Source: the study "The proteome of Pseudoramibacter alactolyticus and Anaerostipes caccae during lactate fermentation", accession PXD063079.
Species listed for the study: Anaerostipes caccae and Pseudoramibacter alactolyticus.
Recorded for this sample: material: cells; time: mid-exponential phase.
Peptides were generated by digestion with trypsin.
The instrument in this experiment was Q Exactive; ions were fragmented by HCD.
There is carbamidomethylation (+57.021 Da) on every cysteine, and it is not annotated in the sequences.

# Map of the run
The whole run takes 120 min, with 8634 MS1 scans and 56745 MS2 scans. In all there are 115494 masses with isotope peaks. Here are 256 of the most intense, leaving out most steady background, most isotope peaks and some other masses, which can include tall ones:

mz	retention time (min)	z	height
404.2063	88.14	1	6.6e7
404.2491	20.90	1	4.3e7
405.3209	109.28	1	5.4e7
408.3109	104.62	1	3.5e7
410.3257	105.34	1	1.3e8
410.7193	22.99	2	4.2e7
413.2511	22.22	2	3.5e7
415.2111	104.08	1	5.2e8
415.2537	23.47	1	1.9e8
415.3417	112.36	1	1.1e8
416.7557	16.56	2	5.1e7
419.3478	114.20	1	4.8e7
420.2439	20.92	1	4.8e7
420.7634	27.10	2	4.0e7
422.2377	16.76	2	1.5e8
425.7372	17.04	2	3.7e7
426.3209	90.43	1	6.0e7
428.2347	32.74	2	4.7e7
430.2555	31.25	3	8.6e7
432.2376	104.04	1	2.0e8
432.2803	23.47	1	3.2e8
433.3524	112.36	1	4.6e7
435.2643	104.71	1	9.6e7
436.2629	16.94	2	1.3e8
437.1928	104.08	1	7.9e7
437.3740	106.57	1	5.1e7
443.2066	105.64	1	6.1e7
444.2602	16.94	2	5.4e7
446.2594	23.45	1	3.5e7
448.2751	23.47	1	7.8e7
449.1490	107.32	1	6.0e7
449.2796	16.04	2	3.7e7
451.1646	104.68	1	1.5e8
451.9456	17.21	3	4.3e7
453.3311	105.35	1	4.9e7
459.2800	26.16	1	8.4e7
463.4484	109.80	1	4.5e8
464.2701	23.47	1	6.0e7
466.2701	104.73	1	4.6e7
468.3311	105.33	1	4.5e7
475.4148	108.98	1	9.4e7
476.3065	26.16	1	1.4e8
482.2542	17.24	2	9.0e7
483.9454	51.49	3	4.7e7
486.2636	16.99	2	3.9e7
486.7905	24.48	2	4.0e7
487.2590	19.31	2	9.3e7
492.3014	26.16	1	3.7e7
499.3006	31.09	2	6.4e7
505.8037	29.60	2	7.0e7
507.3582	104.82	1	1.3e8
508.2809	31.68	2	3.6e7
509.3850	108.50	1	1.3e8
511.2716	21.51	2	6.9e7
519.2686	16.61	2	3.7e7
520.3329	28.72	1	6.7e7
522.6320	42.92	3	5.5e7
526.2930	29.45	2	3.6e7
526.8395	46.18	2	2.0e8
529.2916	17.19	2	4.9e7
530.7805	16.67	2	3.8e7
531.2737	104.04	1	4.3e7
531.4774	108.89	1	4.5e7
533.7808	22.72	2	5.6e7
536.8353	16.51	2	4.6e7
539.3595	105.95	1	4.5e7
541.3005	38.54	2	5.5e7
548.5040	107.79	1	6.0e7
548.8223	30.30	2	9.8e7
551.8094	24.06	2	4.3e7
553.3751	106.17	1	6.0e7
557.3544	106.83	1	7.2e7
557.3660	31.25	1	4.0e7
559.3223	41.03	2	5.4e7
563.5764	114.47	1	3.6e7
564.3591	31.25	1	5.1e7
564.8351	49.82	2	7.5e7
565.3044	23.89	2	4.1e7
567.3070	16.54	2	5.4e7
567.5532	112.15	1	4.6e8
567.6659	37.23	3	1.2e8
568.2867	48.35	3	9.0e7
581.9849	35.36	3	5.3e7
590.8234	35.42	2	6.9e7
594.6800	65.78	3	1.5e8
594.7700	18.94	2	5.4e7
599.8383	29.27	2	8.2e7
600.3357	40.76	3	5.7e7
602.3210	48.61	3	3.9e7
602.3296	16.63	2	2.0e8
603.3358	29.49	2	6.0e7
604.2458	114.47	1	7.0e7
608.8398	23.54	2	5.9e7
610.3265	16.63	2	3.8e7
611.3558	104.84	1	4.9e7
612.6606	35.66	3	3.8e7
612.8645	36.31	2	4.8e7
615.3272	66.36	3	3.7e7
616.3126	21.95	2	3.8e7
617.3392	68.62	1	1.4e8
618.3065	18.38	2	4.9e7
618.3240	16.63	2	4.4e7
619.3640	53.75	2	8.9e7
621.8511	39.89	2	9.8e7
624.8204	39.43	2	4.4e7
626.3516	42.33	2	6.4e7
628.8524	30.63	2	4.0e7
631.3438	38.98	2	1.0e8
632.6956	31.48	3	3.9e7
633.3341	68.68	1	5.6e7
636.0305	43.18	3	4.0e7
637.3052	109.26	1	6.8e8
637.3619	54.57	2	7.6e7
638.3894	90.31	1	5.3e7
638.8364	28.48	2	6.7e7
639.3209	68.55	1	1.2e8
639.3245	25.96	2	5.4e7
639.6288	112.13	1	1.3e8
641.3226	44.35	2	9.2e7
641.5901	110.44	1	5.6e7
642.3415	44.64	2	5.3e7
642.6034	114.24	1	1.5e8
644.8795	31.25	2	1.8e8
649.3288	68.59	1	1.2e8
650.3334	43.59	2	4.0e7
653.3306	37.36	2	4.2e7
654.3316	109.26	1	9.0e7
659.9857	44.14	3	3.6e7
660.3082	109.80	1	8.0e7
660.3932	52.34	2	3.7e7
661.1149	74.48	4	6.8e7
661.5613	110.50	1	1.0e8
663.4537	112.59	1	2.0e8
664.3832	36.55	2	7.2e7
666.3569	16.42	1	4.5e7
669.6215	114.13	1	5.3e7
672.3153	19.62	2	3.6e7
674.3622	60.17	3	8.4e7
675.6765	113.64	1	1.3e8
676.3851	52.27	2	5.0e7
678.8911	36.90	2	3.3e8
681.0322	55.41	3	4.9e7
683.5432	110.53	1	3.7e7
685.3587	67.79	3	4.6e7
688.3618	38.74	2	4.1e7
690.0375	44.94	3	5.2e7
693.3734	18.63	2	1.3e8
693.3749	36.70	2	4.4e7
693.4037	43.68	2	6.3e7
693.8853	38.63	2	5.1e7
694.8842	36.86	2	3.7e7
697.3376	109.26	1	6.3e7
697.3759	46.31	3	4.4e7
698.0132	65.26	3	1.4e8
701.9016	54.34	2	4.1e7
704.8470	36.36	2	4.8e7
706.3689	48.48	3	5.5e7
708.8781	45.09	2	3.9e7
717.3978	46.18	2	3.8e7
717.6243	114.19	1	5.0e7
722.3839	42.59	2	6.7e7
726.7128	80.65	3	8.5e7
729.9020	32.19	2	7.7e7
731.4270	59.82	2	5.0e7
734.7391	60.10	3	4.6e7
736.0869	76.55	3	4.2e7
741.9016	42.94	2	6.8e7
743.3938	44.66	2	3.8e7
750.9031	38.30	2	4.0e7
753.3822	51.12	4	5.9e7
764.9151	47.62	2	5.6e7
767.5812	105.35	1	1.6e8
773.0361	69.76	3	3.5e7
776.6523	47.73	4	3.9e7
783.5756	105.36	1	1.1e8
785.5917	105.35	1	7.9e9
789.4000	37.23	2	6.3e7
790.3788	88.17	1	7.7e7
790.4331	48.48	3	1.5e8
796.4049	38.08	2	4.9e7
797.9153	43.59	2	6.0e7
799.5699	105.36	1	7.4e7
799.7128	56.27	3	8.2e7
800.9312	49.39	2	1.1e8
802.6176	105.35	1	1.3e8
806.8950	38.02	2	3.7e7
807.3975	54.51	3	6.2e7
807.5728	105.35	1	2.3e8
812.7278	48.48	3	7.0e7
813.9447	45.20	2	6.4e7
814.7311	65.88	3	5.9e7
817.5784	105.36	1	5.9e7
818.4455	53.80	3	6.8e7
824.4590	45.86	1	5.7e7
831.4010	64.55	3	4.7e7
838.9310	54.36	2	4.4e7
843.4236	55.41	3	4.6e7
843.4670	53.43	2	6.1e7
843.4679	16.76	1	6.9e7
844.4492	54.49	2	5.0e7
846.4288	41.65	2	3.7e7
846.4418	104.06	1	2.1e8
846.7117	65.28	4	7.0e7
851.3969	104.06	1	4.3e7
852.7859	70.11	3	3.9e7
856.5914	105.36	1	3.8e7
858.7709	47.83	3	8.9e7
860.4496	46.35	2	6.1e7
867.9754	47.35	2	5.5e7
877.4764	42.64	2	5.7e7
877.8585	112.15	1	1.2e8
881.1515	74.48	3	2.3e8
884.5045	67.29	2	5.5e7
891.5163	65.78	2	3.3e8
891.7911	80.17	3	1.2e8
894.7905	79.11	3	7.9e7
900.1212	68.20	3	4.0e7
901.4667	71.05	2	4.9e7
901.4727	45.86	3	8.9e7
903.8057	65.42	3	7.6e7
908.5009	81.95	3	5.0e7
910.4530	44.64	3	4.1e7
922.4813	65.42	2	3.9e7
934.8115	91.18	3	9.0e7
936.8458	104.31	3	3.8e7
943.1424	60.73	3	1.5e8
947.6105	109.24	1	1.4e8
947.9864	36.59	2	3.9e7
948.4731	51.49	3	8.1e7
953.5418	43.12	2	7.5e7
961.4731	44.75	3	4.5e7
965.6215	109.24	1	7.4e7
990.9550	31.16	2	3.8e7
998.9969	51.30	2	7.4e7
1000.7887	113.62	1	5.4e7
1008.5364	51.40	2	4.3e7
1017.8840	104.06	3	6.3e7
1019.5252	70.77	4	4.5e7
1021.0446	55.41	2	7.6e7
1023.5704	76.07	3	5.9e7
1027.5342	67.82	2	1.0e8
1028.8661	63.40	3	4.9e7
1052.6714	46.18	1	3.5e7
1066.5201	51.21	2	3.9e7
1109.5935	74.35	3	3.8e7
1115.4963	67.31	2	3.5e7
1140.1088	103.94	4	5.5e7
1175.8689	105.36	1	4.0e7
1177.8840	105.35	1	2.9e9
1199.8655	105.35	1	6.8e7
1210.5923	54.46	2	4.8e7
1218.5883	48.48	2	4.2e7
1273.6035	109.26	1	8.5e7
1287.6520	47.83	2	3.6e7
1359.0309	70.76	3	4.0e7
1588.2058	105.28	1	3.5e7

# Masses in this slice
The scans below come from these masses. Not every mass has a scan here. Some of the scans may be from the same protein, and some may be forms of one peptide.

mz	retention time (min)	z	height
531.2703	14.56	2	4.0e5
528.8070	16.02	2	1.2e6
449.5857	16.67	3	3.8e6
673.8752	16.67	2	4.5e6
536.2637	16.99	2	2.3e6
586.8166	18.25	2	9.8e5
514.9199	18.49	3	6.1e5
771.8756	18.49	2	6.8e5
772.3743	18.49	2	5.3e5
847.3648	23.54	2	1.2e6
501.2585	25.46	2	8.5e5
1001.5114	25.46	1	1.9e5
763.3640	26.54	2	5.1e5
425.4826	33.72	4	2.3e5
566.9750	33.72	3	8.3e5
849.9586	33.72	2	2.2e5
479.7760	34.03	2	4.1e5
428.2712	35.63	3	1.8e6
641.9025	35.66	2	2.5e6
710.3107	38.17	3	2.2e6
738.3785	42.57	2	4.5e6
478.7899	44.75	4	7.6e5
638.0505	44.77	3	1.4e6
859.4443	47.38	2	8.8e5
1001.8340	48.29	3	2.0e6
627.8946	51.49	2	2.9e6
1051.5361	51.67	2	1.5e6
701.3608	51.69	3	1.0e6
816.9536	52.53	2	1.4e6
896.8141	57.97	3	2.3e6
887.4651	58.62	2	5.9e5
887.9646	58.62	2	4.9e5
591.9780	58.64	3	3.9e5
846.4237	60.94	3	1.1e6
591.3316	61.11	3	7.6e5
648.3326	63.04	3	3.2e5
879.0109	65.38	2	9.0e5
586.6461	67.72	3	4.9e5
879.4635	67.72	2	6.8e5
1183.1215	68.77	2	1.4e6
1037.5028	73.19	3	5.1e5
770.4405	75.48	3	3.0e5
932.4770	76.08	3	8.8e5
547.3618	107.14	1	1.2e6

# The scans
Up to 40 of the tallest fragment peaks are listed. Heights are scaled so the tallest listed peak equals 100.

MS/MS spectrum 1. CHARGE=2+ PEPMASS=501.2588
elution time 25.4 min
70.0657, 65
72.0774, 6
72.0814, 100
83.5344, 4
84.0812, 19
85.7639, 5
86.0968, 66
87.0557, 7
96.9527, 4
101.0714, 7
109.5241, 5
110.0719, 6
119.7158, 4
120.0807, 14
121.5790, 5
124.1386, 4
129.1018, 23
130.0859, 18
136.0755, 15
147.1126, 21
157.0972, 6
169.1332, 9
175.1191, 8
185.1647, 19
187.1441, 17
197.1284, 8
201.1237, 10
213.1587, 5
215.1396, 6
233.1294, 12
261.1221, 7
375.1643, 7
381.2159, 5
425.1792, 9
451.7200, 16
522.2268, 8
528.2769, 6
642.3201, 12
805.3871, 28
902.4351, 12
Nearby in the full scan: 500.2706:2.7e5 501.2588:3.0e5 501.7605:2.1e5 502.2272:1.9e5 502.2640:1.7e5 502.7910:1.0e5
Assigned peaks: imm(P) at 70.0657 | imm(V) at 72.0814 | imm(K-NH3) at 84.0812 | imm(N) at 87.0557 | imm(F) at 120.0807 | y1-H2O at 129.1018 | y1-NH3 at 130.0859 | imm(Y) at 136.0755 | y1 at 147.1126 | a2 at 169.1332 | b2 at 197.1284 | y2-NH3 at 201.1237 | int PY-CO at 233.1294 | int PY at 261.1221 | int PYN at 375.1643 | y3 at 381.2159 | int YNF at 425.1792 | y7++ at 451.7200 | y4 at 528.2769 | y5 at 642.3201 | y6 at 805.3871 | y7 at 902.4351
Peptide call: VPYNFYAK
Match probability: 0.99

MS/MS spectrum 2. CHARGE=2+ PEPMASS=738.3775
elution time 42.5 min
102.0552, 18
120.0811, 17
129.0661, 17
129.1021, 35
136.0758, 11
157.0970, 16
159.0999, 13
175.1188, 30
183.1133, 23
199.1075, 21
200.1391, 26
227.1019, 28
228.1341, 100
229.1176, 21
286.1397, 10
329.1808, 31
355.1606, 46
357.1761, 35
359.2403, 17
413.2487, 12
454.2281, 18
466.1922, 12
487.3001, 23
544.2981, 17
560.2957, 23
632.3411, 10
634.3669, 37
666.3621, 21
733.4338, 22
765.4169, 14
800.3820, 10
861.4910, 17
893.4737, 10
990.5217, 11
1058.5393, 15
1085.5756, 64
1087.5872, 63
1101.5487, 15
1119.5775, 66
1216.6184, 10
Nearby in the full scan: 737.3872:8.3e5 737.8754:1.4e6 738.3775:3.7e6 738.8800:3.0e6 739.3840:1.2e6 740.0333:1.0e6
Assigned peaks: no assignments
Peptide call: none found

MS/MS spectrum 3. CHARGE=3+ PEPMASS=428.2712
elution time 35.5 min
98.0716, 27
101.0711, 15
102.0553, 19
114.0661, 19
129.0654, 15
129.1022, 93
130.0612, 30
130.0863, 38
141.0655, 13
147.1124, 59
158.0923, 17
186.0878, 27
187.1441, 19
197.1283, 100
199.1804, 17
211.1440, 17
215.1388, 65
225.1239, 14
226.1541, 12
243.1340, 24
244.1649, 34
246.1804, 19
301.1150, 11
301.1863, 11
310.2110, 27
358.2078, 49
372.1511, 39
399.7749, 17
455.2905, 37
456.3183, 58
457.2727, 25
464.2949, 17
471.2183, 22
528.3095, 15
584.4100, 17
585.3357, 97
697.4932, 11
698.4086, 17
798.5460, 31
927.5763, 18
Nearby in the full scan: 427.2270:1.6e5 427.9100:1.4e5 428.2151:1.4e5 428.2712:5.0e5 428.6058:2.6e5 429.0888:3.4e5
Assigned peaks: a1 at 102.0553 | y1-H2O at 129.1022 | y1-NH3 at 130.0863 | y1 at 147.1124 | a2 at 215.1388 | b2-H2O at 225.1239 | b2 at 243.1340 | y2 at 246.1804 | int PLV at 310.2110 | y7++ at 399.7749 | y8-H2O++ at 455.2905 | y4 at 456.3183 | y8++ at 464.2949 | y5 at 584.4100 | y6 at 697.4932 | y7 at 798.5460 | y8 at 927.5763
Peptide call: ELIETLKPLVK
Match probability: 0.99

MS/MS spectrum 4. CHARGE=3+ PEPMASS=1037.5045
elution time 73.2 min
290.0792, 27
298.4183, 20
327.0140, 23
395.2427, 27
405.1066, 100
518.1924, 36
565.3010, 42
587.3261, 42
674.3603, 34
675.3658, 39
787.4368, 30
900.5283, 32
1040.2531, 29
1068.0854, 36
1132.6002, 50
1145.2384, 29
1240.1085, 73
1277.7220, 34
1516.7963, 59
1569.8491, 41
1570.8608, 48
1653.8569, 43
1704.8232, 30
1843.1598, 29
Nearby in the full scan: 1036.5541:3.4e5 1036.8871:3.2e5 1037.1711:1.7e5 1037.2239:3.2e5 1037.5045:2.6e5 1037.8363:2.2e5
Assigned peaks: b2 at 290.0792 | b3 at 405.1066 | b4 at 518.1924 | y10 at 1132.6002 | y22++ at 1240.1085 | y14 at 1516.7963 | y15 at 1653.8569
Peptide call: CEDLLPDYFGFVHGLVDSQDLSLNISR isolated at M+1
Match probability: 0.90

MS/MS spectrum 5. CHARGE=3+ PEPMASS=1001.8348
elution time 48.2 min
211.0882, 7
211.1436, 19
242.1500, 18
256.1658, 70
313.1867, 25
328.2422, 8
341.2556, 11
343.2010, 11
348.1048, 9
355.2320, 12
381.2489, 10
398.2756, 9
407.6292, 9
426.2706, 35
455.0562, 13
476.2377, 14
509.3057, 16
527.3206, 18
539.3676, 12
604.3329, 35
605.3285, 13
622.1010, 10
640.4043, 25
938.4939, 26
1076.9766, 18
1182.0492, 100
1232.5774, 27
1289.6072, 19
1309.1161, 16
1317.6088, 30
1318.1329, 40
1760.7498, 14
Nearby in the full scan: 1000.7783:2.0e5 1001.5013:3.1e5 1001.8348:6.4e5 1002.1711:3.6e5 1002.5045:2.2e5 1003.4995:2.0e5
Assigned peaks: int PI at 211.1436 | int ALG at 242.1500 | b3 at 256.1658 | int LALG at 355.2320 | a5 at 398.2756 | b5 at 426.2706 | y4 at 476.2377 | y5 at 604.3329 | b7 at 640.4043 | y18++ at 1076.9766 | y20++ at 1182.0492 | y21++ at 1232.5774 | y23-NH3++ at 1309.1161 | y23++ at 1317.6088
Peptide call: ALALGLTPIVCCGETLEEREADKAEEK isolated at M+1
Match probability: 0.90

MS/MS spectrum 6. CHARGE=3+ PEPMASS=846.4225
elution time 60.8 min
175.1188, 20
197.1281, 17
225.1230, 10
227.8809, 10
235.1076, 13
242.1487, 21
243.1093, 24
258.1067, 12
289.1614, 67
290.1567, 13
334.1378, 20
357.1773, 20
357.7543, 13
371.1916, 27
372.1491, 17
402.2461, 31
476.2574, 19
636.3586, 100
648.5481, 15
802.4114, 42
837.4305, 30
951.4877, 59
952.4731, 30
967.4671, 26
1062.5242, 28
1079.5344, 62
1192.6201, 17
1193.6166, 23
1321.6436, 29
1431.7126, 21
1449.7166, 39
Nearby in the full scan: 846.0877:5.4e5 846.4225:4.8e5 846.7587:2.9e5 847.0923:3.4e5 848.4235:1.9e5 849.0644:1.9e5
Assigned peaks: y1 at 175.1188 | b3 at 242.1487 | int NQ at 243.1093 | int QE at 258.1067 | y2 at 289.1614 | int ADF at 334.1378 | b4 at 357.1773 | int QEL at 371.1916 | int NQE at 372.1491 | y3 at 402.2461 | y5 at 636.3586 | y7 at 837.4305 | y8 at 951.4877 | y16++ at 967.4671 | y9 at 1079.5344 | y10 at 1192.6201 | y10 13C at 1193.6166 | y11 at 1321.6436 | y12-H2O at 1431.7126 | y12 at 1449.7166
Peptide call: GLADFVNQELQEIQNSNPHINR isolated at M+1
Match probability: 0.98

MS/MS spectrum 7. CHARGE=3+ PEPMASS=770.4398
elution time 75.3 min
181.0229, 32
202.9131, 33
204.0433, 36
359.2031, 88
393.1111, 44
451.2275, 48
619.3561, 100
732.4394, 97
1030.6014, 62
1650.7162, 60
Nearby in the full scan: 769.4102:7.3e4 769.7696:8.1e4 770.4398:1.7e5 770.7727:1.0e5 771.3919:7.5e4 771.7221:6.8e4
Assigned peaks: y3 at 359.2031 | y5 at 619.3561 | y6 at 732.4394 | y9 at 1030.6014
Peptide call: IITTSVEGLLSYNALLFIPSR isolated at M+2
Match probability: 0.60
Runners-up: anything else [0.40]

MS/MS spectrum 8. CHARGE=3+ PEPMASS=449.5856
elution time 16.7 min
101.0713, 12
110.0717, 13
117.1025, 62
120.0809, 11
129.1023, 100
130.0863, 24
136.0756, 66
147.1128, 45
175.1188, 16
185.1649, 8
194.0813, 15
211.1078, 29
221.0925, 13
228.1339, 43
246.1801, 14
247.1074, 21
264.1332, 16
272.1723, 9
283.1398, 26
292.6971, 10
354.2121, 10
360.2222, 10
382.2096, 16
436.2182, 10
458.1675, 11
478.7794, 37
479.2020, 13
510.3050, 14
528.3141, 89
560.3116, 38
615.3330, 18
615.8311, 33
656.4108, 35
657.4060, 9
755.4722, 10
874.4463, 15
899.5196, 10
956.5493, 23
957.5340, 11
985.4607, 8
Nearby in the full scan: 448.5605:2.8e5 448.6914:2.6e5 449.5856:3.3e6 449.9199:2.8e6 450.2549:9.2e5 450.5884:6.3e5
Assigned peaks: imm(Q) at 101.0713 | y1-H2O at 129.1023 | y1-NH3 at 130.0863 | imm(Y) at 136.0756 | y1 at 147.1128 | b2-NH3 at 211.1078 | int YG at 221.0925 | b2 at 228.1339 | y2 at 246.1801 | int PAN at 283.1398 | y3 at 360.2222 | int PANV at 382.2096 | y10++ at 478.7794 | y5 at 528.3141 | y11++ at 560.3116 | y12-H2O++ at 615.3330 | y12-NH3++ at 615.8311 | y6 at 656.4108 | y7 at 755.4722 | y9 at 899.5196 | y10 at 956.5493
Peptide call: VQYGGSVKPANVK
Match probability: 0.99

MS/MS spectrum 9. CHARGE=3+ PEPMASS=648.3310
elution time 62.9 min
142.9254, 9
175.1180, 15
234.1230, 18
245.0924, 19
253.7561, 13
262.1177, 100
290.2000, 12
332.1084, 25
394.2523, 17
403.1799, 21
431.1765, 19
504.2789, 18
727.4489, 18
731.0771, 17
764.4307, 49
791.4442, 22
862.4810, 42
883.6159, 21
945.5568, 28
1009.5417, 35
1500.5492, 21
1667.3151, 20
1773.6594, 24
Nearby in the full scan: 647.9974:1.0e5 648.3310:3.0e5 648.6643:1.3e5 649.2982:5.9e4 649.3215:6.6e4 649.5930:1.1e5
Assigned peaks: y1 at 175.1180 | a2 at 234.1230 | b2-NH3 at 245.0924 | b2 at 262.1177 | int TDD at 332.1084 | int TDDV at 431.1765 | y6-CH4SO at 727.4489 | y6 at 791.4442 | y7 at 862.4810 | y8 at 1009.5417
Peptide call: FNITDDVQFALDM[+15.9949]LKR isolated at M+1
Match probability: 0.90

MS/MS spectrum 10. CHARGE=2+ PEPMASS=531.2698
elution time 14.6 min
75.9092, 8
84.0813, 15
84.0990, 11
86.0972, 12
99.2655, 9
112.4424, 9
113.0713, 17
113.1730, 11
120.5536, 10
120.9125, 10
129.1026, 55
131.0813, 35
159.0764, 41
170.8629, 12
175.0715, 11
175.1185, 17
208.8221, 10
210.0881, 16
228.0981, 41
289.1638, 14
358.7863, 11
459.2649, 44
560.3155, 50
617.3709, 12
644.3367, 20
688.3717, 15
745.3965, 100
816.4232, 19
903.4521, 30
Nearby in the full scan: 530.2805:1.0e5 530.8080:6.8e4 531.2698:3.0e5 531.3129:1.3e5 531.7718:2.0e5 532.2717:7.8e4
Assigned peaks: imm(L/I) at 86.0972 | a2 at 131.0813 | b2 at 159.0764 | int SS at 175.0715 | y1 at 175.1185 | b3-H2O at 228.0981 | y2 at 289.1638 | y4 at 459.2649 | y5 at 560.3155 | y6 at 688.3717 | y7 at 745.3965 | y8 at 816.4232 | y9 at 903.4521
Peptide call: ASSAGQTGLNR
Match probability: 0.99

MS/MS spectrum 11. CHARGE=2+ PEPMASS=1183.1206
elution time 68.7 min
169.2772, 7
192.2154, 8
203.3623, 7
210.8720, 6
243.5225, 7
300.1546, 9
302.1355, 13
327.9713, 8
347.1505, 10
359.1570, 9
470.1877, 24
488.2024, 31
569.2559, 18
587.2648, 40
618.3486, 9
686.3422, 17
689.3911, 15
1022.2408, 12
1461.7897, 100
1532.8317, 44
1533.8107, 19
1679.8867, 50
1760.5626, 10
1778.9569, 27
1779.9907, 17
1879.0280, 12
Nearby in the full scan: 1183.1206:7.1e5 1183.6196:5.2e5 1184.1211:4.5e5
Assigned peaks: int AEV at 300.1546 | int TAE at 302.1355 | b4 at 359.1570 | b5-H2O at 470.1877 | b5 at 488.2024 | b6-H2O at 569.2559 | b6 at 587.2648 | y6 at 618.3486 | b7 at 686.3422 | y7 at 689.3911 | y14 at 1461.7897 | y15 at 1532.8317 | y16 at 1679.8867 | y17 at 1778.9569
Peptide call: DATAEVVFAPTFVNLTAAVEATK
Match probability: 0.90

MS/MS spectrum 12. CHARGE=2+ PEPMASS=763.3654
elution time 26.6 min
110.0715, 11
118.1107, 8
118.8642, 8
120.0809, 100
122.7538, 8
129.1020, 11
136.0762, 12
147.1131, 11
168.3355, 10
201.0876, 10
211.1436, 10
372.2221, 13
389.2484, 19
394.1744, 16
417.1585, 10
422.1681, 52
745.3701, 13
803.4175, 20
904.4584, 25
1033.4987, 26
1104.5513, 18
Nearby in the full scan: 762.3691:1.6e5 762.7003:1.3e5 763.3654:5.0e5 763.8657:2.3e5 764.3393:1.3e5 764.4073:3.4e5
Assigned peaks: imm(F) at 120.0809 | y1-H2O at 129.1020 | imm(Y) at 136.0762 | y1 at 147.1131 | int AE at 201.0876 | y3-NH3 at 372.2221 | y3 at 389.2484 | a3 at 394.1744 | int AETD at 417.1585 | b3 at 422.1681 | y7 at 803.4175 | y8 at 904.4584 | y9 at 1033.4987 | y10 at 1104.5513
Peptide call: [-17.0265]-QYFAETDEAVNKK
Match probability: 0.99

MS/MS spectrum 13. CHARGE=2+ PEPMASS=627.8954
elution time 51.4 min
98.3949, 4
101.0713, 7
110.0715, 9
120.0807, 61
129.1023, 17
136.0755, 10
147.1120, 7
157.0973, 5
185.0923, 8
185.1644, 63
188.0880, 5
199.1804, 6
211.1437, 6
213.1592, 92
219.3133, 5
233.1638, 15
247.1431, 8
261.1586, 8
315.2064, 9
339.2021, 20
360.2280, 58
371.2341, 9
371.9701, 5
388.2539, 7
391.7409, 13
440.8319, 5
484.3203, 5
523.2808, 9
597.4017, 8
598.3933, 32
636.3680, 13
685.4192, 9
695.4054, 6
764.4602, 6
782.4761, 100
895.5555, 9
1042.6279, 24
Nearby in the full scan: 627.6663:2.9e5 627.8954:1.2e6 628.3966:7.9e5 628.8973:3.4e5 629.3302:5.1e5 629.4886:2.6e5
Assigned peaks: imm(Q) at 101.0713 | imm(F) at 120.0807 | y1-H2O at 129.1023 | y1 at 147.1120 | int PS-CO at 157.0973 | int PS at 185.0923 | a2 at 185.1644 | int LP at 211.1437 | b2 at 213.1592 | int FL-CO at 233.1638 | int VF at 247.1431 | int FL at 261.1586 | int PIQ at 339.2021 | b3 at 360.2280 | y3 at 388.2539 | y7++ at 391.7409 | y5 at 598.3933 | int PSPIQL at 636.3680 | y6 at 685.4192 | y7-H2O at 764.4602 | y7 at 782.4761 | y8 at 895.5555 | y9 at 1042.6279
Peptide call: IVFLPSPIQLK
Match probability: 0.99

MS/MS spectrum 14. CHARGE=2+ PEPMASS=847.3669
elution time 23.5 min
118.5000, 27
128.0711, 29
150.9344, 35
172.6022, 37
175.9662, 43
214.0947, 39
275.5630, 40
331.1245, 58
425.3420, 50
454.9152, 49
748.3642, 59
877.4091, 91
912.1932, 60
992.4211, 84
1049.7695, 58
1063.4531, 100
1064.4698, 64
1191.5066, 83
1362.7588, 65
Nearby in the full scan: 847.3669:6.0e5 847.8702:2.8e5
Assigned peaks: int SNE at 331.1245 | y6 at 748.3642 | y7 at 877.4091 | y8 at 992.4211 | y9 at 1063.4531 | y10 at 1191.5066
Peptide call: TASNEQADEACGWVR
Match probability: 0.90

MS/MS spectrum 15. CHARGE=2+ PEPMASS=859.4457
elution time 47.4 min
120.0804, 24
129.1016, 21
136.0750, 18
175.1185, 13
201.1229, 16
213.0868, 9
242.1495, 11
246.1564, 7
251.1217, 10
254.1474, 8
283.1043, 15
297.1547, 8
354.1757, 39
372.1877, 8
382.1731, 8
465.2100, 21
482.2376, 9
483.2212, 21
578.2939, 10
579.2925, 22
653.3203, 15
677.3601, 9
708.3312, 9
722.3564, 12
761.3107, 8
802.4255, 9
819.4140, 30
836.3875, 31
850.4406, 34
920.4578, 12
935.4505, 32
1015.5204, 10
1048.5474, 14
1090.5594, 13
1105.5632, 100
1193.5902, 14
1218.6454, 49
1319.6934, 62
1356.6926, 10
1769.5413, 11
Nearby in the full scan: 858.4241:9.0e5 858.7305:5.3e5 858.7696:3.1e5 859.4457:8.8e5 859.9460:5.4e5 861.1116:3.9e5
Assigned peaks: imm(F) at 120.0804 | y1 at 175.1185 | int VT at 201.1229 | y2 at 246.1564 | b4-NH3 at 283.1043 | b5-NH3 at 382.1731 | b6-H2O at 482.2376 | b6-NH3 at 483.2212 | y5 at 579.2925 | b8-NH3 at 653.3203 | y6 at 708.3312 | y7 at 836.3875 | precursor-H2O++ at 850.4406 | y8 at 935.4505 | y9 at 1048.5474 | y10 at 1105.5632 | y11 at 1218.6454 | y12 at 1319.6934
Peptide call: QGGGVTLGLVQEFGEAR
Match probability: 0.99

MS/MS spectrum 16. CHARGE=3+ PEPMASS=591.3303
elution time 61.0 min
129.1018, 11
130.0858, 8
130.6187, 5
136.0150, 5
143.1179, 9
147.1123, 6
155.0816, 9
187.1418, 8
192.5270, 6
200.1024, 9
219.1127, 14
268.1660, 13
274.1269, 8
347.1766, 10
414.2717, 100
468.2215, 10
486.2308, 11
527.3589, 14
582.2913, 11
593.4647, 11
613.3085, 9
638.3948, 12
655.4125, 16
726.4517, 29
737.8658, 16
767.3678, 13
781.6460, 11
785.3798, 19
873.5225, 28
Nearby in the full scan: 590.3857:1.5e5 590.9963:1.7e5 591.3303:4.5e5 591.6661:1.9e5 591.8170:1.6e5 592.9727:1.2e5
Assigned peaks: y1-H2O at 129.1018 | y1-NH3 at 130.0858 | y1 at 147.1123 | int PG at 155.0816 | b2 at 200.1024 | int FA at 219.1127 | int IPG at 268.1660 | y4 at 414.2717 | b5-H2O at 468.2215 | b5 at 486.2308 | y5 at 527.3589 | b6-NH3 at 582.2913 | y6-NH3 at 638.3948 | y6 at 655.4125 | y7 at 726.4517 | b8-H2O at 767.3678 | b8 at 785.3798 | y8 at 873.5225
Peptide call: QAGQTLEGLFAQIPGLK isolated at M+1
Match probability: 0.99

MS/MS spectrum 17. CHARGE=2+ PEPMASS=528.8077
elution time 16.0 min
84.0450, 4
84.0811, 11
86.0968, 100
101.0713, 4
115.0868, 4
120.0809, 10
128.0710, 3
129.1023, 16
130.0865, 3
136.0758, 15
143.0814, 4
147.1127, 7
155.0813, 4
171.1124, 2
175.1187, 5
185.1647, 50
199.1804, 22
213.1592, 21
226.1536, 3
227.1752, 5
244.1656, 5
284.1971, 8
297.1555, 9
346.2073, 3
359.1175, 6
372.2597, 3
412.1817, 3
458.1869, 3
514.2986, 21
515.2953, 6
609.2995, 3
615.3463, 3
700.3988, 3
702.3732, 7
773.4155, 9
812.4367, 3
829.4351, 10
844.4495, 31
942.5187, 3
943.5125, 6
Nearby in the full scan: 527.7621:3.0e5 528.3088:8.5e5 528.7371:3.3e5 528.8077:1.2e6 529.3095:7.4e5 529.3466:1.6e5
Assigned peaks: imm(Q-NH3) at 84.0450 | imm(K-NH3) at 84.0811 | imm(L/I) at 86.0968 | imm(Q) at 101.0713 | int AA-CO at 115.0868 | y1-H2O at 129.1023 | y1-NH3 at 130.0865 | int AA at 143.0814 | y1 at 147.1127 | int VA at 171.1124 | a2 at 185.1647 | b2 at 213.1592 | b3 at 284.1971 | int PAQ at 297.1555 | y3 at 346.2073 | y5 at 514.2986 | y6 at 615.3463 | y7 at 702.3732 | y8 at 773.4155 | y9 at 844.4495 | y10 at 943.5125
Peptide call: IVAASTPAQAK
Match probability: 0.99

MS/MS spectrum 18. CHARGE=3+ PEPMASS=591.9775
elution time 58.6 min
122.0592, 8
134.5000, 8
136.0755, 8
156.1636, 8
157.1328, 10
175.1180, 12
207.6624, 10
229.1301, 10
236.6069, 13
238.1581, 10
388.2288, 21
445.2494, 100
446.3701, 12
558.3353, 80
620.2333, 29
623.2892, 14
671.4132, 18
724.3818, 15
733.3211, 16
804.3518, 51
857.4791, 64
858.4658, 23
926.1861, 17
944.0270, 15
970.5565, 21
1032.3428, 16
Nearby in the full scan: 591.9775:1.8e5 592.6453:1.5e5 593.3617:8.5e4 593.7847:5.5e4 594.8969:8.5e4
Assigned peaks: y1 at 175.1180 | y2-NH3 at 229.1301 | y4 at 388.2288 | y5 at 445.2494 | y6 at 558.3353 | b6 at 620.2333 | y7 at 671.4132 | b7 at 733.3211 | b8 at 804.3518 | y9 at 857.4791 | y10 at 970.5565
Peptide call: SM[+15.9949]DQAALALGEIIGAAAR
Match probability: 0.99

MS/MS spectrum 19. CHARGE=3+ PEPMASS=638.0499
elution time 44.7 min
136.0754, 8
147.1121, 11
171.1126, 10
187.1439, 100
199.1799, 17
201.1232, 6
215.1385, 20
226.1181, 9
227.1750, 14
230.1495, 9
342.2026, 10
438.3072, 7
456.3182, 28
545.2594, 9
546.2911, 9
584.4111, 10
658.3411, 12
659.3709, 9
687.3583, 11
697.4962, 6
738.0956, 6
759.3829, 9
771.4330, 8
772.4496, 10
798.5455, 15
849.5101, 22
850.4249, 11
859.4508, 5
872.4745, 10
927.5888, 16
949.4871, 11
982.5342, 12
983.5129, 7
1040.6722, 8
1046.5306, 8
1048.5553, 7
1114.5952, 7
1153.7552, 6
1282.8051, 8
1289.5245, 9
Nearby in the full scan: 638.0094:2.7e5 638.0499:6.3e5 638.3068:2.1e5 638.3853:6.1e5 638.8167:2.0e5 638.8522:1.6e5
Relative to scan 3, this peptide measures about 629.34 Da heavier. The peaks in common include scan 3's y1, y4, y5, y6, y7 and y8. Moved by the same mass: that scan's b2 to 872.4745 (b8 here).
Assigned peaks: y1 at 147.1121 | int IG at 171.1126 | a2 at 187.1439 | int LI-CO at 199.1799 | b2 at 215.1385 | int LI at 227.1750 | int TK at 230.1495 | y4-H2O at 438.3072 | y4 at 456.3182 | y5 at 584.4111 | y6 at 697.4962 | b7 at 759.3829 | y7 at 798.5455 | y15++ at 849.5101 | b8 at 872.4745 | y8 at 927.5888 | y9 at 1040.6722 | b10 at 1114.5952 | y10 at 1153.7552 | y11 at 1282.8051
Peptide call: TIGETKELIETLKPLVK
Match probability: 0.99

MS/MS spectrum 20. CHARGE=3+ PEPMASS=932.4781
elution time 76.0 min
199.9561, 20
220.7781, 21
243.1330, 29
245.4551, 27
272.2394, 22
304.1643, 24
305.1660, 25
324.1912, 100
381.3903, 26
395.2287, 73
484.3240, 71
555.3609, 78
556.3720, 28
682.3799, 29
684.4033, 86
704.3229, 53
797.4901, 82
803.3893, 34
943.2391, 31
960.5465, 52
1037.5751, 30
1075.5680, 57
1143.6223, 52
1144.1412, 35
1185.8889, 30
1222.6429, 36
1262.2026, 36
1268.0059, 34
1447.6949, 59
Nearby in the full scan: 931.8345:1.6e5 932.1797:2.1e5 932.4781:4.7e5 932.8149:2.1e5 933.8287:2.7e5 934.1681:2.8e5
Assigned peaks: y4 at 484.3240 | y5 at 555.3609 | y6 at 684.4033 | y7 at 797.4901 | y8 at 960.5465 | y9 at 1075.5680 | y10 at 1222.6429
Peptide call: TGGIGAEIAASVIESDTFDYLEAPIVR isolated at M+1
Match probability: 0.90

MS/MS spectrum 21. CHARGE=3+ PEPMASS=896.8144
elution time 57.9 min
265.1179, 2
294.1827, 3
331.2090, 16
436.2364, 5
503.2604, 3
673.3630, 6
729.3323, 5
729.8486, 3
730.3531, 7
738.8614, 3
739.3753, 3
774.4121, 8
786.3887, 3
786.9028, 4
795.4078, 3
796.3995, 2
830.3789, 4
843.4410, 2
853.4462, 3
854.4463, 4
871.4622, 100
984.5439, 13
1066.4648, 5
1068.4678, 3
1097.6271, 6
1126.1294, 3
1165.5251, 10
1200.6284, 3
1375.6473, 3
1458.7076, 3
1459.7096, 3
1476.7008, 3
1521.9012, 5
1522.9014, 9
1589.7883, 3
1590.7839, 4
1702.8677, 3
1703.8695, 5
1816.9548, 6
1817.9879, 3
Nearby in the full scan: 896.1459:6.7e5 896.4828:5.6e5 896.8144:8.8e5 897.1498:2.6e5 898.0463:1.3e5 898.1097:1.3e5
Assigned peaks: int YT at 265.1179 | y3 at 331.2090 | y9++ at 436.2364 | y5 at 503.2604 | y7 at 673.3630 | b14-H2O++ at 729.8486 | b14-NH3++ at 730.3531 | b14++ at 738.8614 | y8 at 774.4121 | b15-H2O++ at 786.3887 | b15-NH3++ at 786.9028 | b15++ at 795.4078 | b16-NH3++ at 843.4410 | y9-H2O at 853.4462 | y9-NH3 at 854.4463 | y9 at 871.4622 | y10 at 984.5439 | b10 at 1066.4648 | y11 at 1097.6271 | b11 at 1165.5251 | b13 at 1375.6473 | b14-H2O at 1458.7076 | b14-NH3 at 1459.7096 | b14 at 1476.7008 | y15 at 1521.9012 | y15 13C at 1522.9014 | b15 at 1589.7883 | b15 13C at 1590.7839 | b16 at 1702.8677 | b16 13C at 1703.8695
Peptide call: TAYTSGGQYHVPLTLLIPTGLGDGVR isolated at M+2
Match probability: 0.90

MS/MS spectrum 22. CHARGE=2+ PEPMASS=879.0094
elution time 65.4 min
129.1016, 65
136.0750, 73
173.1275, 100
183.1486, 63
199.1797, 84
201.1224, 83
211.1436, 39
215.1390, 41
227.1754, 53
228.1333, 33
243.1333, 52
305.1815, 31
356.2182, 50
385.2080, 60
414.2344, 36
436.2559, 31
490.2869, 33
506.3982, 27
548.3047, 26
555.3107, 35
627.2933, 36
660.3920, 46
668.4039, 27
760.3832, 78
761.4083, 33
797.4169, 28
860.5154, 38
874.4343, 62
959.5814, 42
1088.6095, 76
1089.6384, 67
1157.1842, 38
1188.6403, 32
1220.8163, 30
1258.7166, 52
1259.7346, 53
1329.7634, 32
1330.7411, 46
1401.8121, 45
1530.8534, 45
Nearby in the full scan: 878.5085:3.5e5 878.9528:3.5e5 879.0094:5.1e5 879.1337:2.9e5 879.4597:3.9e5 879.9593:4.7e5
Assigned peaks: y1-H2O at 129.1016 | a2 at 199.1797 | b2 at 227.1754 | b3 at 356.2182 | int LEAA at 385.2080 | y4 at 490.2869 | b6 at 555.3107 | y6 at 660.3920 | b7 at 668.4039 | y8 at 860.5154 | y9 at 959.5814 | y10 at 1088.6095 | y12 at 1258.7166 | y13 at 1329.7634
Peptide call: ILEAAGIEVVTGILETK isolated at M+1
Match probability: 0.99

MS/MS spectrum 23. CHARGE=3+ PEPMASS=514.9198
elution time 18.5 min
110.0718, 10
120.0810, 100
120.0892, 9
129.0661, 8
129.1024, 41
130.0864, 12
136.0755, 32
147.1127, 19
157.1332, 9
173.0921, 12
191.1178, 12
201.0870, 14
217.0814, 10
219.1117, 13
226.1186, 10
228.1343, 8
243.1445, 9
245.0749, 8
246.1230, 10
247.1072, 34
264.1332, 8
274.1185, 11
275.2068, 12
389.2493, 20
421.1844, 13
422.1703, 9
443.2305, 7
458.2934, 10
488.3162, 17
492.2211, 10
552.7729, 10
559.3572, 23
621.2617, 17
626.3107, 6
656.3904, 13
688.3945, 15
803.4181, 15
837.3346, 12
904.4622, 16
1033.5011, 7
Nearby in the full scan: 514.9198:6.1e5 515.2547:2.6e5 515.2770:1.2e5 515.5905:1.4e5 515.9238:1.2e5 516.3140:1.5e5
Relative to scan 12, the neutral mass is about 17.02 Da heavier. The peaks in common include scan 12's y1, y3, y7, y8 and y9.
Assigned peaks: imm(F) at 120.0810 | y1-H2O at 129.1024 | y1-NH3 at 130.0864 | imm(Y) at 136.0755 | y1 at 147.1127 | int AE-CO at 173.0921 | int FA-CO at 191.1178 | int AE at 201.0870 | int TD at 217.0814 | int FA at 219.1117 | int NK at 243.1445 | int DE at 245.0749 | a2 at 264.1332 | b2-H2O at 274.1185 | y2 at 275.2068 | y3 at 389.2493 | b3-H2O at 421.1844 | b3-NH3 at 422.1703 | y4 at 488.3162 | b4-H2O at 492.2211 | y10++ at 552.7729 | y5 at 559.3572 | b5-H2O at 621.2617 | y11++ at 626.3107 | y6 at 688.3945 | y7 at 803.4181 | b7-H2O at 837.3346 | y8 at 904.4622 | y9 at 1033.5011
Peptide call: QYFAETDEAVNKK
Match probability: 0.99

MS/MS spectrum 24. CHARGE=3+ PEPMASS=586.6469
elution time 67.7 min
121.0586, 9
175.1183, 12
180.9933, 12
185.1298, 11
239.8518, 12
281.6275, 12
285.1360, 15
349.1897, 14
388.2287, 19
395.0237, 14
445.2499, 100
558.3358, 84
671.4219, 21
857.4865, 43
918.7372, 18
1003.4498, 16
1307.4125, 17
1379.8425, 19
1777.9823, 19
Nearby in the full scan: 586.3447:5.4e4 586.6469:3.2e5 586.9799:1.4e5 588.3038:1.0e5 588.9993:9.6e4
Relative to scan 18, the neutral mass is about 15.99 Da lighter. Shared peaks include that scan's y1, y4, y5, y6, y7 and y9.
Assigned peaks: y1 at 175.1183 | int AL at 185.1298 | y4 at 388.2287 | y5 at 445.2499 | y6 at 558.3358 | y7 at 671.4219 | y9 at 857.4865
Peptide call: SMDQAALALGEIIGAAAR
Match probability: 0.90

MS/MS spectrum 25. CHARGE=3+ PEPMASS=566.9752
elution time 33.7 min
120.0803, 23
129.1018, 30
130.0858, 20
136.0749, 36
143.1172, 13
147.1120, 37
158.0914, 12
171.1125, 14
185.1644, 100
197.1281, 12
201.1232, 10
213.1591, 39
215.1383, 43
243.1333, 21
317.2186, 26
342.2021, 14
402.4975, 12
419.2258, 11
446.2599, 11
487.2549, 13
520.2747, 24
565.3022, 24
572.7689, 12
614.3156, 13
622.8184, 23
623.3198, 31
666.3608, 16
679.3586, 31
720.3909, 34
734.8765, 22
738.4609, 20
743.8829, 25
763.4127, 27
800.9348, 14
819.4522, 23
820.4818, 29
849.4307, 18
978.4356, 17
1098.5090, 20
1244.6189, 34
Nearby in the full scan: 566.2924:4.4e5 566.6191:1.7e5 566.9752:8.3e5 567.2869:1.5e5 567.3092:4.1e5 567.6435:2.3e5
Assigned peaks: imm(F) at 120.0803 | y1-H2O at 129.1018 | y1-NH3 at 130.0858 | int GL-CO at 143.1172 | y1 at 147.1120 | int GL at 171.1125 | a2 at 185.1644 | b2 at 213.1591 | int LE-CO at 215.1383 | int LE at 243.1333 | y3 at 317.2186 | b3 at 342.2021 | y4 at 446.2599 | y10++ at 565.3022 | y11++ at 622.8184 | y11++ 13C at 623.3198 | y12++ at 679.3586 | y13-H2O++ at 734.8765 | y13++ at 743.8829 | y7 at 820.4818 | y11 at 1244.6189
Peptide call: VLEIN[+0.9840]GDHKVFEGLK
Match probability: 0.99

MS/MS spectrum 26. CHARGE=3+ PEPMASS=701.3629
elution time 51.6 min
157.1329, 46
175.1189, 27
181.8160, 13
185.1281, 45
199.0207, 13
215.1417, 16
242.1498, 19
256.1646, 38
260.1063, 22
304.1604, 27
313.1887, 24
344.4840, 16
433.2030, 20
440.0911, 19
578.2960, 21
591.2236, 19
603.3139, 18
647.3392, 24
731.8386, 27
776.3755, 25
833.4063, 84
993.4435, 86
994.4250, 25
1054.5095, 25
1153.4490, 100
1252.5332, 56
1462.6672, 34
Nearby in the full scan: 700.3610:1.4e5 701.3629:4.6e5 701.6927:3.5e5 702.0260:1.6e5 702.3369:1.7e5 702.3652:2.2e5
Assigned peaks: a2 at 157.1329 | y1 at 175.1189 | b2 at 185.1281 | int ALG at 242.1498 | b3 at 256.1646 | int VC at 260.1063 | y2 at 304.1604 | y3 at 433.2030 | y5 at 647.3392 | y12++ at 731.8386 | y6 at 776.3755 | y7 at 833.4063 | y8 at 993.4435 | y9 at 1153.4490 | y10 at 1252.5332 | y12 at 1462.6672
Peptide call: ALALGLTPIVCCGETLEER
Match probability: 0.99

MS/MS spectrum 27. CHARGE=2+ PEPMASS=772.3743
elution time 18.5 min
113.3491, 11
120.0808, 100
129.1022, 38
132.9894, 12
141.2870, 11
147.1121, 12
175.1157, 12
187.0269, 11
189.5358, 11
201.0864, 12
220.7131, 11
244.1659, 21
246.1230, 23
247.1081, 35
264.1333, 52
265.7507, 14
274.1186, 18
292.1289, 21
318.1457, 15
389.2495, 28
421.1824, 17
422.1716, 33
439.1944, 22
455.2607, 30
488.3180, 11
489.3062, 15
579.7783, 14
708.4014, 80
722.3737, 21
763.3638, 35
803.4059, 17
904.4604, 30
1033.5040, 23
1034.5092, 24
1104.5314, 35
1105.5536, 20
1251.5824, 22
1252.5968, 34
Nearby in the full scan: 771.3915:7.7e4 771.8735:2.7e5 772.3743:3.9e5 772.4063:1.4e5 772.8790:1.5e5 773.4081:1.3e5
Assigned peaks: imm(F) at 120.0808 | y1-H2O at 129.1022 | y1 at 147.1121 | int AE at 201.0864 | a2 at 264.1333 | b2-H2O at 274.1186 | b2 at 292.1289 | y3 at 389.2495 | b3-H2O at 421.1824 | b3-NH3 at 422.1716 | b3 at 439.1944 | y4 at 488.3180 | precursor-NH3++ at 763.3638 | y7 at 803.4059 | y8 at 904.4604 | y9 at 1033.5040 | y9 13C at 1034.5092 | y10 at 1104.5314
Peptide call: QYFAETDEAVNKK isolated at M+1
Match probability: 0.99

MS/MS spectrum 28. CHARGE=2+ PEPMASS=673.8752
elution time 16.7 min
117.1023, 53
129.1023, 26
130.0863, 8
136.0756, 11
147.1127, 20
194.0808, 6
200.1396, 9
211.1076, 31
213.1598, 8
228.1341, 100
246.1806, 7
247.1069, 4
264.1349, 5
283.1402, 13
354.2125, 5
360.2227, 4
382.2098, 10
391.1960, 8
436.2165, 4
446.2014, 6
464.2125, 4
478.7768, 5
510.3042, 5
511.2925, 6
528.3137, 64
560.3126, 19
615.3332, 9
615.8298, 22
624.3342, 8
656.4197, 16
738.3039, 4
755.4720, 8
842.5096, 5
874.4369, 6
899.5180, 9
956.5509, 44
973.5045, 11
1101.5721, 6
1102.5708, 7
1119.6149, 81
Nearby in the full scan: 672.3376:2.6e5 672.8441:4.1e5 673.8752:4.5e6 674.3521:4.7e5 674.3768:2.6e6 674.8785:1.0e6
Same neutral mass as scan 8, at another charge and at about the same time. The peaks in common include scan 8's y3, y5, y6, y7, y9, y10, y10++ and y11++.
Assigned peaks: y1-H2O at 129.1023 | y1-NH3 at 130.0863 | imm(Y) at 136.0756 | y1 at 147.1127 | a2 at 200.1396 | b2-NH3 at 211.1076 | b2 at 228.1341 | y2 at 246.1806 | int PAN at 283.1402 | y3 at 360.2227 | int PANV at 382.2098 | b3 at 391.1960 | y10++ at 478.7768 | y5-NH3 at 511.2925 | y5 at 528.3137 | y11++ at 560.3126 | y12-H2O++ at 615.3332 | y12-NH3++ at 615.8298 | y12++ at 624.3342 | y6 at 656.4197 | y7 at 755.4720 | y8 at 842.5096 | y9 at 899.5180 | y10 at 956.5509 | b11 at 1101.5721 | y11-NH3 at 1102.5708 | y11 at 1119.6149
Peptide call: VQYGGSVKPANVK
Match probability: 0.99

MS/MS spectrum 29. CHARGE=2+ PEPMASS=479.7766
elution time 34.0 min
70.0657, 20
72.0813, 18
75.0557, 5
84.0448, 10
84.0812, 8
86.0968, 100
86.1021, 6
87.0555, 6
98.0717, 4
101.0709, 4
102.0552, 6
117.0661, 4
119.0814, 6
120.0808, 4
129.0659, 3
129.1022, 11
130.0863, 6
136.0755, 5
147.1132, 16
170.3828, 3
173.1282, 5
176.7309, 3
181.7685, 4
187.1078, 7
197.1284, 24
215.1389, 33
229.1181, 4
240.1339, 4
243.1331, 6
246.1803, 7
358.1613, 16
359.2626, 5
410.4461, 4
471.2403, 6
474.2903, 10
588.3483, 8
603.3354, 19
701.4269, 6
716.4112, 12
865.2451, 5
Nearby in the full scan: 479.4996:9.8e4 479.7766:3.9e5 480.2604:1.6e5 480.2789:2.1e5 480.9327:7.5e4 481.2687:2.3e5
Assigned peaks: imm(V) at 72.0813 | imm(E-H2O) at 84.0448 | imm(K-NH3) at 84.0812 | imm(L/I) at 86.0968 | a1 at 102.0552 | y1-H2O at 129.1022 | y1-NH3 at 130.0863 | y1 at 147.1132 | a2 at 215.1389 | int DI at 229.1181 | b2 at 243.1331 | y2 at 246.1803 | int LED at 358.1613 | y3 at 359.2626 | int ILED at 471.2403 | y4 at 474.2903 | y5 at 603.3354 | y6 at 716.4112
Peptide call: EILEDIVK
Match probability: 0.99

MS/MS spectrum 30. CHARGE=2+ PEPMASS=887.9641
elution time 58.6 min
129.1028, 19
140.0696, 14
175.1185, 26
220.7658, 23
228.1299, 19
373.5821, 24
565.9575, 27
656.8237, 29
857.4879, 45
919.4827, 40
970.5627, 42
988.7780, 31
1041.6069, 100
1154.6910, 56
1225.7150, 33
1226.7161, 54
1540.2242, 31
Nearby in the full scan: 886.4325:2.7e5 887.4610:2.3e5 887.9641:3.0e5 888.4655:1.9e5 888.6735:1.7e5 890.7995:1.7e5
Assigned peaks: y1 at 175.1185 | y9 at 857.4879 | y10 at 970.5627 | y11 at 1041.6069 | y12 at 1154.6910 | y13 at 1225.7150 | y13 13C at 1226.7161
Peptide call: SM[+15.9949]DQAALALGEIIGAAAR isolated at M+1
Match probability: 0.90

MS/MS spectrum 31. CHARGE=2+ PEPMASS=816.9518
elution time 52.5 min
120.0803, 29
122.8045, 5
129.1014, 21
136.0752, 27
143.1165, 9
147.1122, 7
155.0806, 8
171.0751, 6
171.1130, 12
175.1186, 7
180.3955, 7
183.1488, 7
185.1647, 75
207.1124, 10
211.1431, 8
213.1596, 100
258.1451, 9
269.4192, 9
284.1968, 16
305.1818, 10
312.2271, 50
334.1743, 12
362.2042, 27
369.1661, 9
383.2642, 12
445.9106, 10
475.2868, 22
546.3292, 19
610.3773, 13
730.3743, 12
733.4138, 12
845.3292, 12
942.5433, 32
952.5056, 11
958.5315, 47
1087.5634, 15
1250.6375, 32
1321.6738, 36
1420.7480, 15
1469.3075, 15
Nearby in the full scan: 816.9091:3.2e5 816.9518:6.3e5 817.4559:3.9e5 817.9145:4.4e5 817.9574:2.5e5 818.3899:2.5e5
Assigned peaks: y1-H2O at 129.1014 | imm(Y) at 136.0752 | int VA-CO at 143.1165 | y1 at 147.1122 | int VA at 171.1130 | int PI-CO at 183.1488 | a2 at 185.1647 | int PI at 211.1431 | b2 at 213.1596 | int IVA at 284.1968 | y3 at 305.1818 | b3 at 312.2271 | int VAY at 334.1743 | y4 at 362.2042 | b4 at 383.2642 | y5 at 475.2868 | b5 at 546.3292 | y9 at 958.5315 | y11 at 1250.6375 | y12 at 1321.6738 | y13 at 1420.7480
Peptide call: VIVAYEPIW[+15.9949]AIGTGK
Match probability: 0.55
Runners-up: VIVAYEP[+15.9949]IWAIGTGK [0.20]; anything else [0.25]
Positional isomers that this scan does not fully resolve.

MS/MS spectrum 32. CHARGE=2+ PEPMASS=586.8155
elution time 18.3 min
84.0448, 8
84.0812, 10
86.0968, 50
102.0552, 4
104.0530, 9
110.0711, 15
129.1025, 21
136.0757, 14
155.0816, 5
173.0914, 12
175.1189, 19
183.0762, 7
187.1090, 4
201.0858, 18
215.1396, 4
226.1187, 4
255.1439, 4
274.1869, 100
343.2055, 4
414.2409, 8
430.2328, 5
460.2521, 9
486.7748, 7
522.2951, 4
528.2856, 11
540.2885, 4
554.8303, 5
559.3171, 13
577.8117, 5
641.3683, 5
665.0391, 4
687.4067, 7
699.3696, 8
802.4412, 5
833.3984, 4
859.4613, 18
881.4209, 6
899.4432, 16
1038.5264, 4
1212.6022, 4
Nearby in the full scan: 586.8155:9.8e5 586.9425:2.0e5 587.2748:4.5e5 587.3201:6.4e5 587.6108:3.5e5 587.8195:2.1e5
Assigned peaks: imm(E-H2O) at 84.0448 | imm(K-NH3) at 84.0812 | imm(L/I) at 86.0968 | a1 at 102.0552 | a2 at 173.0914 | y1 at 175.1189 | b2-H2O at 183.0762 | b2 at 201.0858 | y2 at 274.1869 | y8++ at 430.2328 | y4 at 460.2521 | y9++ at 486.7748 | y10++ at 522.2951 | y5 at 559.3171 | precursor-H2O++ at 577.8117 | y6 at 687.4067 | y7 at 802.4412 | y8 at 859.4613 | b9-H2O at 881.4209 | b9 at 899.4432
Peptide call: EALGDKVADVR
Match probability: 0.99

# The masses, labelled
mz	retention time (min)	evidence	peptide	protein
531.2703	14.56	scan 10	ASSAGQTGLNR	htpG
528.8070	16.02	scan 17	IVAASTPAQAK	Transketolase, C-terminal domain protein (E6MDH9)
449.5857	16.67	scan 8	VQYGGSVKPANVK	tpiA
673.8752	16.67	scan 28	VQYGGSVKPANVK	tpiA
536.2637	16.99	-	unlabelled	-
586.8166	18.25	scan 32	EALGDKVADVR	htpG
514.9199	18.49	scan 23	QYFAETDEAVNKK	tpiA
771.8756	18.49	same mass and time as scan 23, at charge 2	QYFAETDEAVNKK	tpiA
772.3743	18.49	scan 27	QYFAETDEAVNKK isolated at M+1	tpiA
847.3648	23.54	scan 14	TASNEQADEACGWVR	tpiA
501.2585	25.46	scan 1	VPYNFYAK	htpG
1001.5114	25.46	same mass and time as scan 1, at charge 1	VPYNFYAK	htpG
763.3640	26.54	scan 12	[-17.0265]-QYFAETDEAVNKK	tpiA
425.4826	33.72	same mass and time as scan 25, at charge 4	VLEIN[+0.9840]GDHKVFEGLK	htpG
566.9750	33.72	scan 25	VLEIN[+0.9840]GDHKVFEGLK	htpG
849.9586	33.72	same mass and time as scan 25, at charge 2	VLEIN[+0.9840]GDHKVFEGLK	htpG
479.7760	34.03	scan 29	EILEDIVK	alanine transaminase (E6MDH4)
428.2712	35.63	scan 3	ELIETLKPLVK	tpiA
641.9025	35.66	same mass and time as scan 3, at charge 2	ELIETLKPLVK	tpiA
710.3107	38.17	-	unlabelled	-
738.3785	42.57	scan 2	unlabelled	-
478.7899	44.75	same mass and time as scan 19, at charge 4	TIGETKELIETLKPLVK	tpiA
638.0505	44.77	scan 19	TIGETKELIETLKPLVK	tpiA
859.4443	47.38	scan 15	QGGGVTLGLVQEFGEAR	Transketolase, C-terminal domain protein (E6MDH9)
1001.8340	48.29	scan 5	ALALGLTPIVCCGETLEEREADKAEEK isolated at M+1	tpiA
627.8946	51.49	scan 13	IVFLPSPIQLK	alanine transaminase (E6MDH4)
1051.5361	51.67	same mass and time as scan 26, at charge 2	ALALGLTPIVCCGETLEER	tpiA
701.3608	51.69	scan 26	ALALGLTPIVCCGETLEER	tpiA
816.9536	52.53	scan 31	VIVAYEPIW[+15.9949]AIGTGK (uncertain)	tpiA, if the peptide is right
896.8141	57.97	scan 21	TAYTSGGQYHVPLTLLIPTGLGDGVR isolated at M+2	Transketolase, C-terminal domain protein (E6MDH9)
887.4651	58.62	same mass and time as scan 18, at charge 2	SM[+15.9949]DQAALALGEIIGAAAR	Transketolase, C-terminal domain protein (E6MDH9)
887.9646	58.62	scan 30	SM[+15.9949]DQAALALGEIIGAAAR isolated at M+1	Transketolase, C-terminal domain protein (E6MDH9)
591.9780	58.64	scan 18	SM[+15.9949]DQAALALGEIIGAAAR	Transketolase, C-terminal domain protein (E6MDH9)
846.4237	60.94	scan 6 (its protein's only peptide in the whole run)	GLADFVNQELQEIQNSNPHINR isolated at M+1	Cell division protein ZapA (E6MEZ6) (rests on one peptide)
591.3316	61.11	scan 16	QAGQTLEGLFAQIPGLK isolated at M+1	Transketolase, C-terminal domain protein (E6MDH9)
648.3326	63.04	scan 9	FNITDDVQFALDM[+15.9949]LKR isolated at M+1	alanine transaminase (E6MDH4)
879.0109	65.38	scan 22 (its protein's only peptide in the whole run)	ILEAAGIEVVTGILETK isolated at M+1	ribD (rests on one peptide)
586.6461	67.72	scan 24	SMDQAALALGEIIGAAAR	Transketolase, C-terminal domain protein (E6MDH9)
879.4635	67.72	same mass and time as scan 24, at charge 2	SMDQAALALGEIIGAAAR	Transketolase, C-terminal domain protein (E6MDH9)
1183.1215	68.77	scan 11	DATAEVVFAPTFVNLTAAVEATK	tpiA
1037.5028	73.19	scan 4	CEDLLPDYFGFVHGLVDSQDLSLNISR isolated at M+1	htpG
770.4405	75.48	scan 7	IITTSVEGLLSYNALLFIPSR isolated at M+2 (uncertain)	htpG, if the peptide is right
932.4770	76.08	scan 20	TGGIGAEIAASVIESDTFDYLEAPIVR isolated at M+1	Transketolase, C-terminal domain protein (E6MDH9)
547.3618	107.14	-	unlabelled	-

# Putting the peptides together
- Scans 1, 4, 10, 25 and 32: 5 peptides of Chaperone protein HtpG (htpG, E6MI20). These scans cover residues 47-57, 301-308, 327-353, 531-541 and 587-601 of its 646 residues. Scan 7 may belong here too.
- Scans 3, 5, 8, 11, 12, 14, 19, 23, 26, 27 and 28: 8 peptides of Triosephosphate isomerase (tpiA, E6MEK9). These scans cover residues 16-55, 100-112, 116-142, 175-189 and 206-218 of its 248 residues. Scan 31 may belong here too.
- Scans 9, 13 and 29: 3 peptides of alanine transaminase (HMP0721_0056, E6MDH4). These scans cover residues 188-195, 343-358 and 379-389 of its 405 residues.
- Scans 15, 16, 17, 18, 20, 21, 24 and 30: 6 peptides of Transketolase, C-terminal domain protein (HMP0721_0061, E6MDH9). These scans cover residues 35-51, 82-153 and 262-288 of its 323 residues.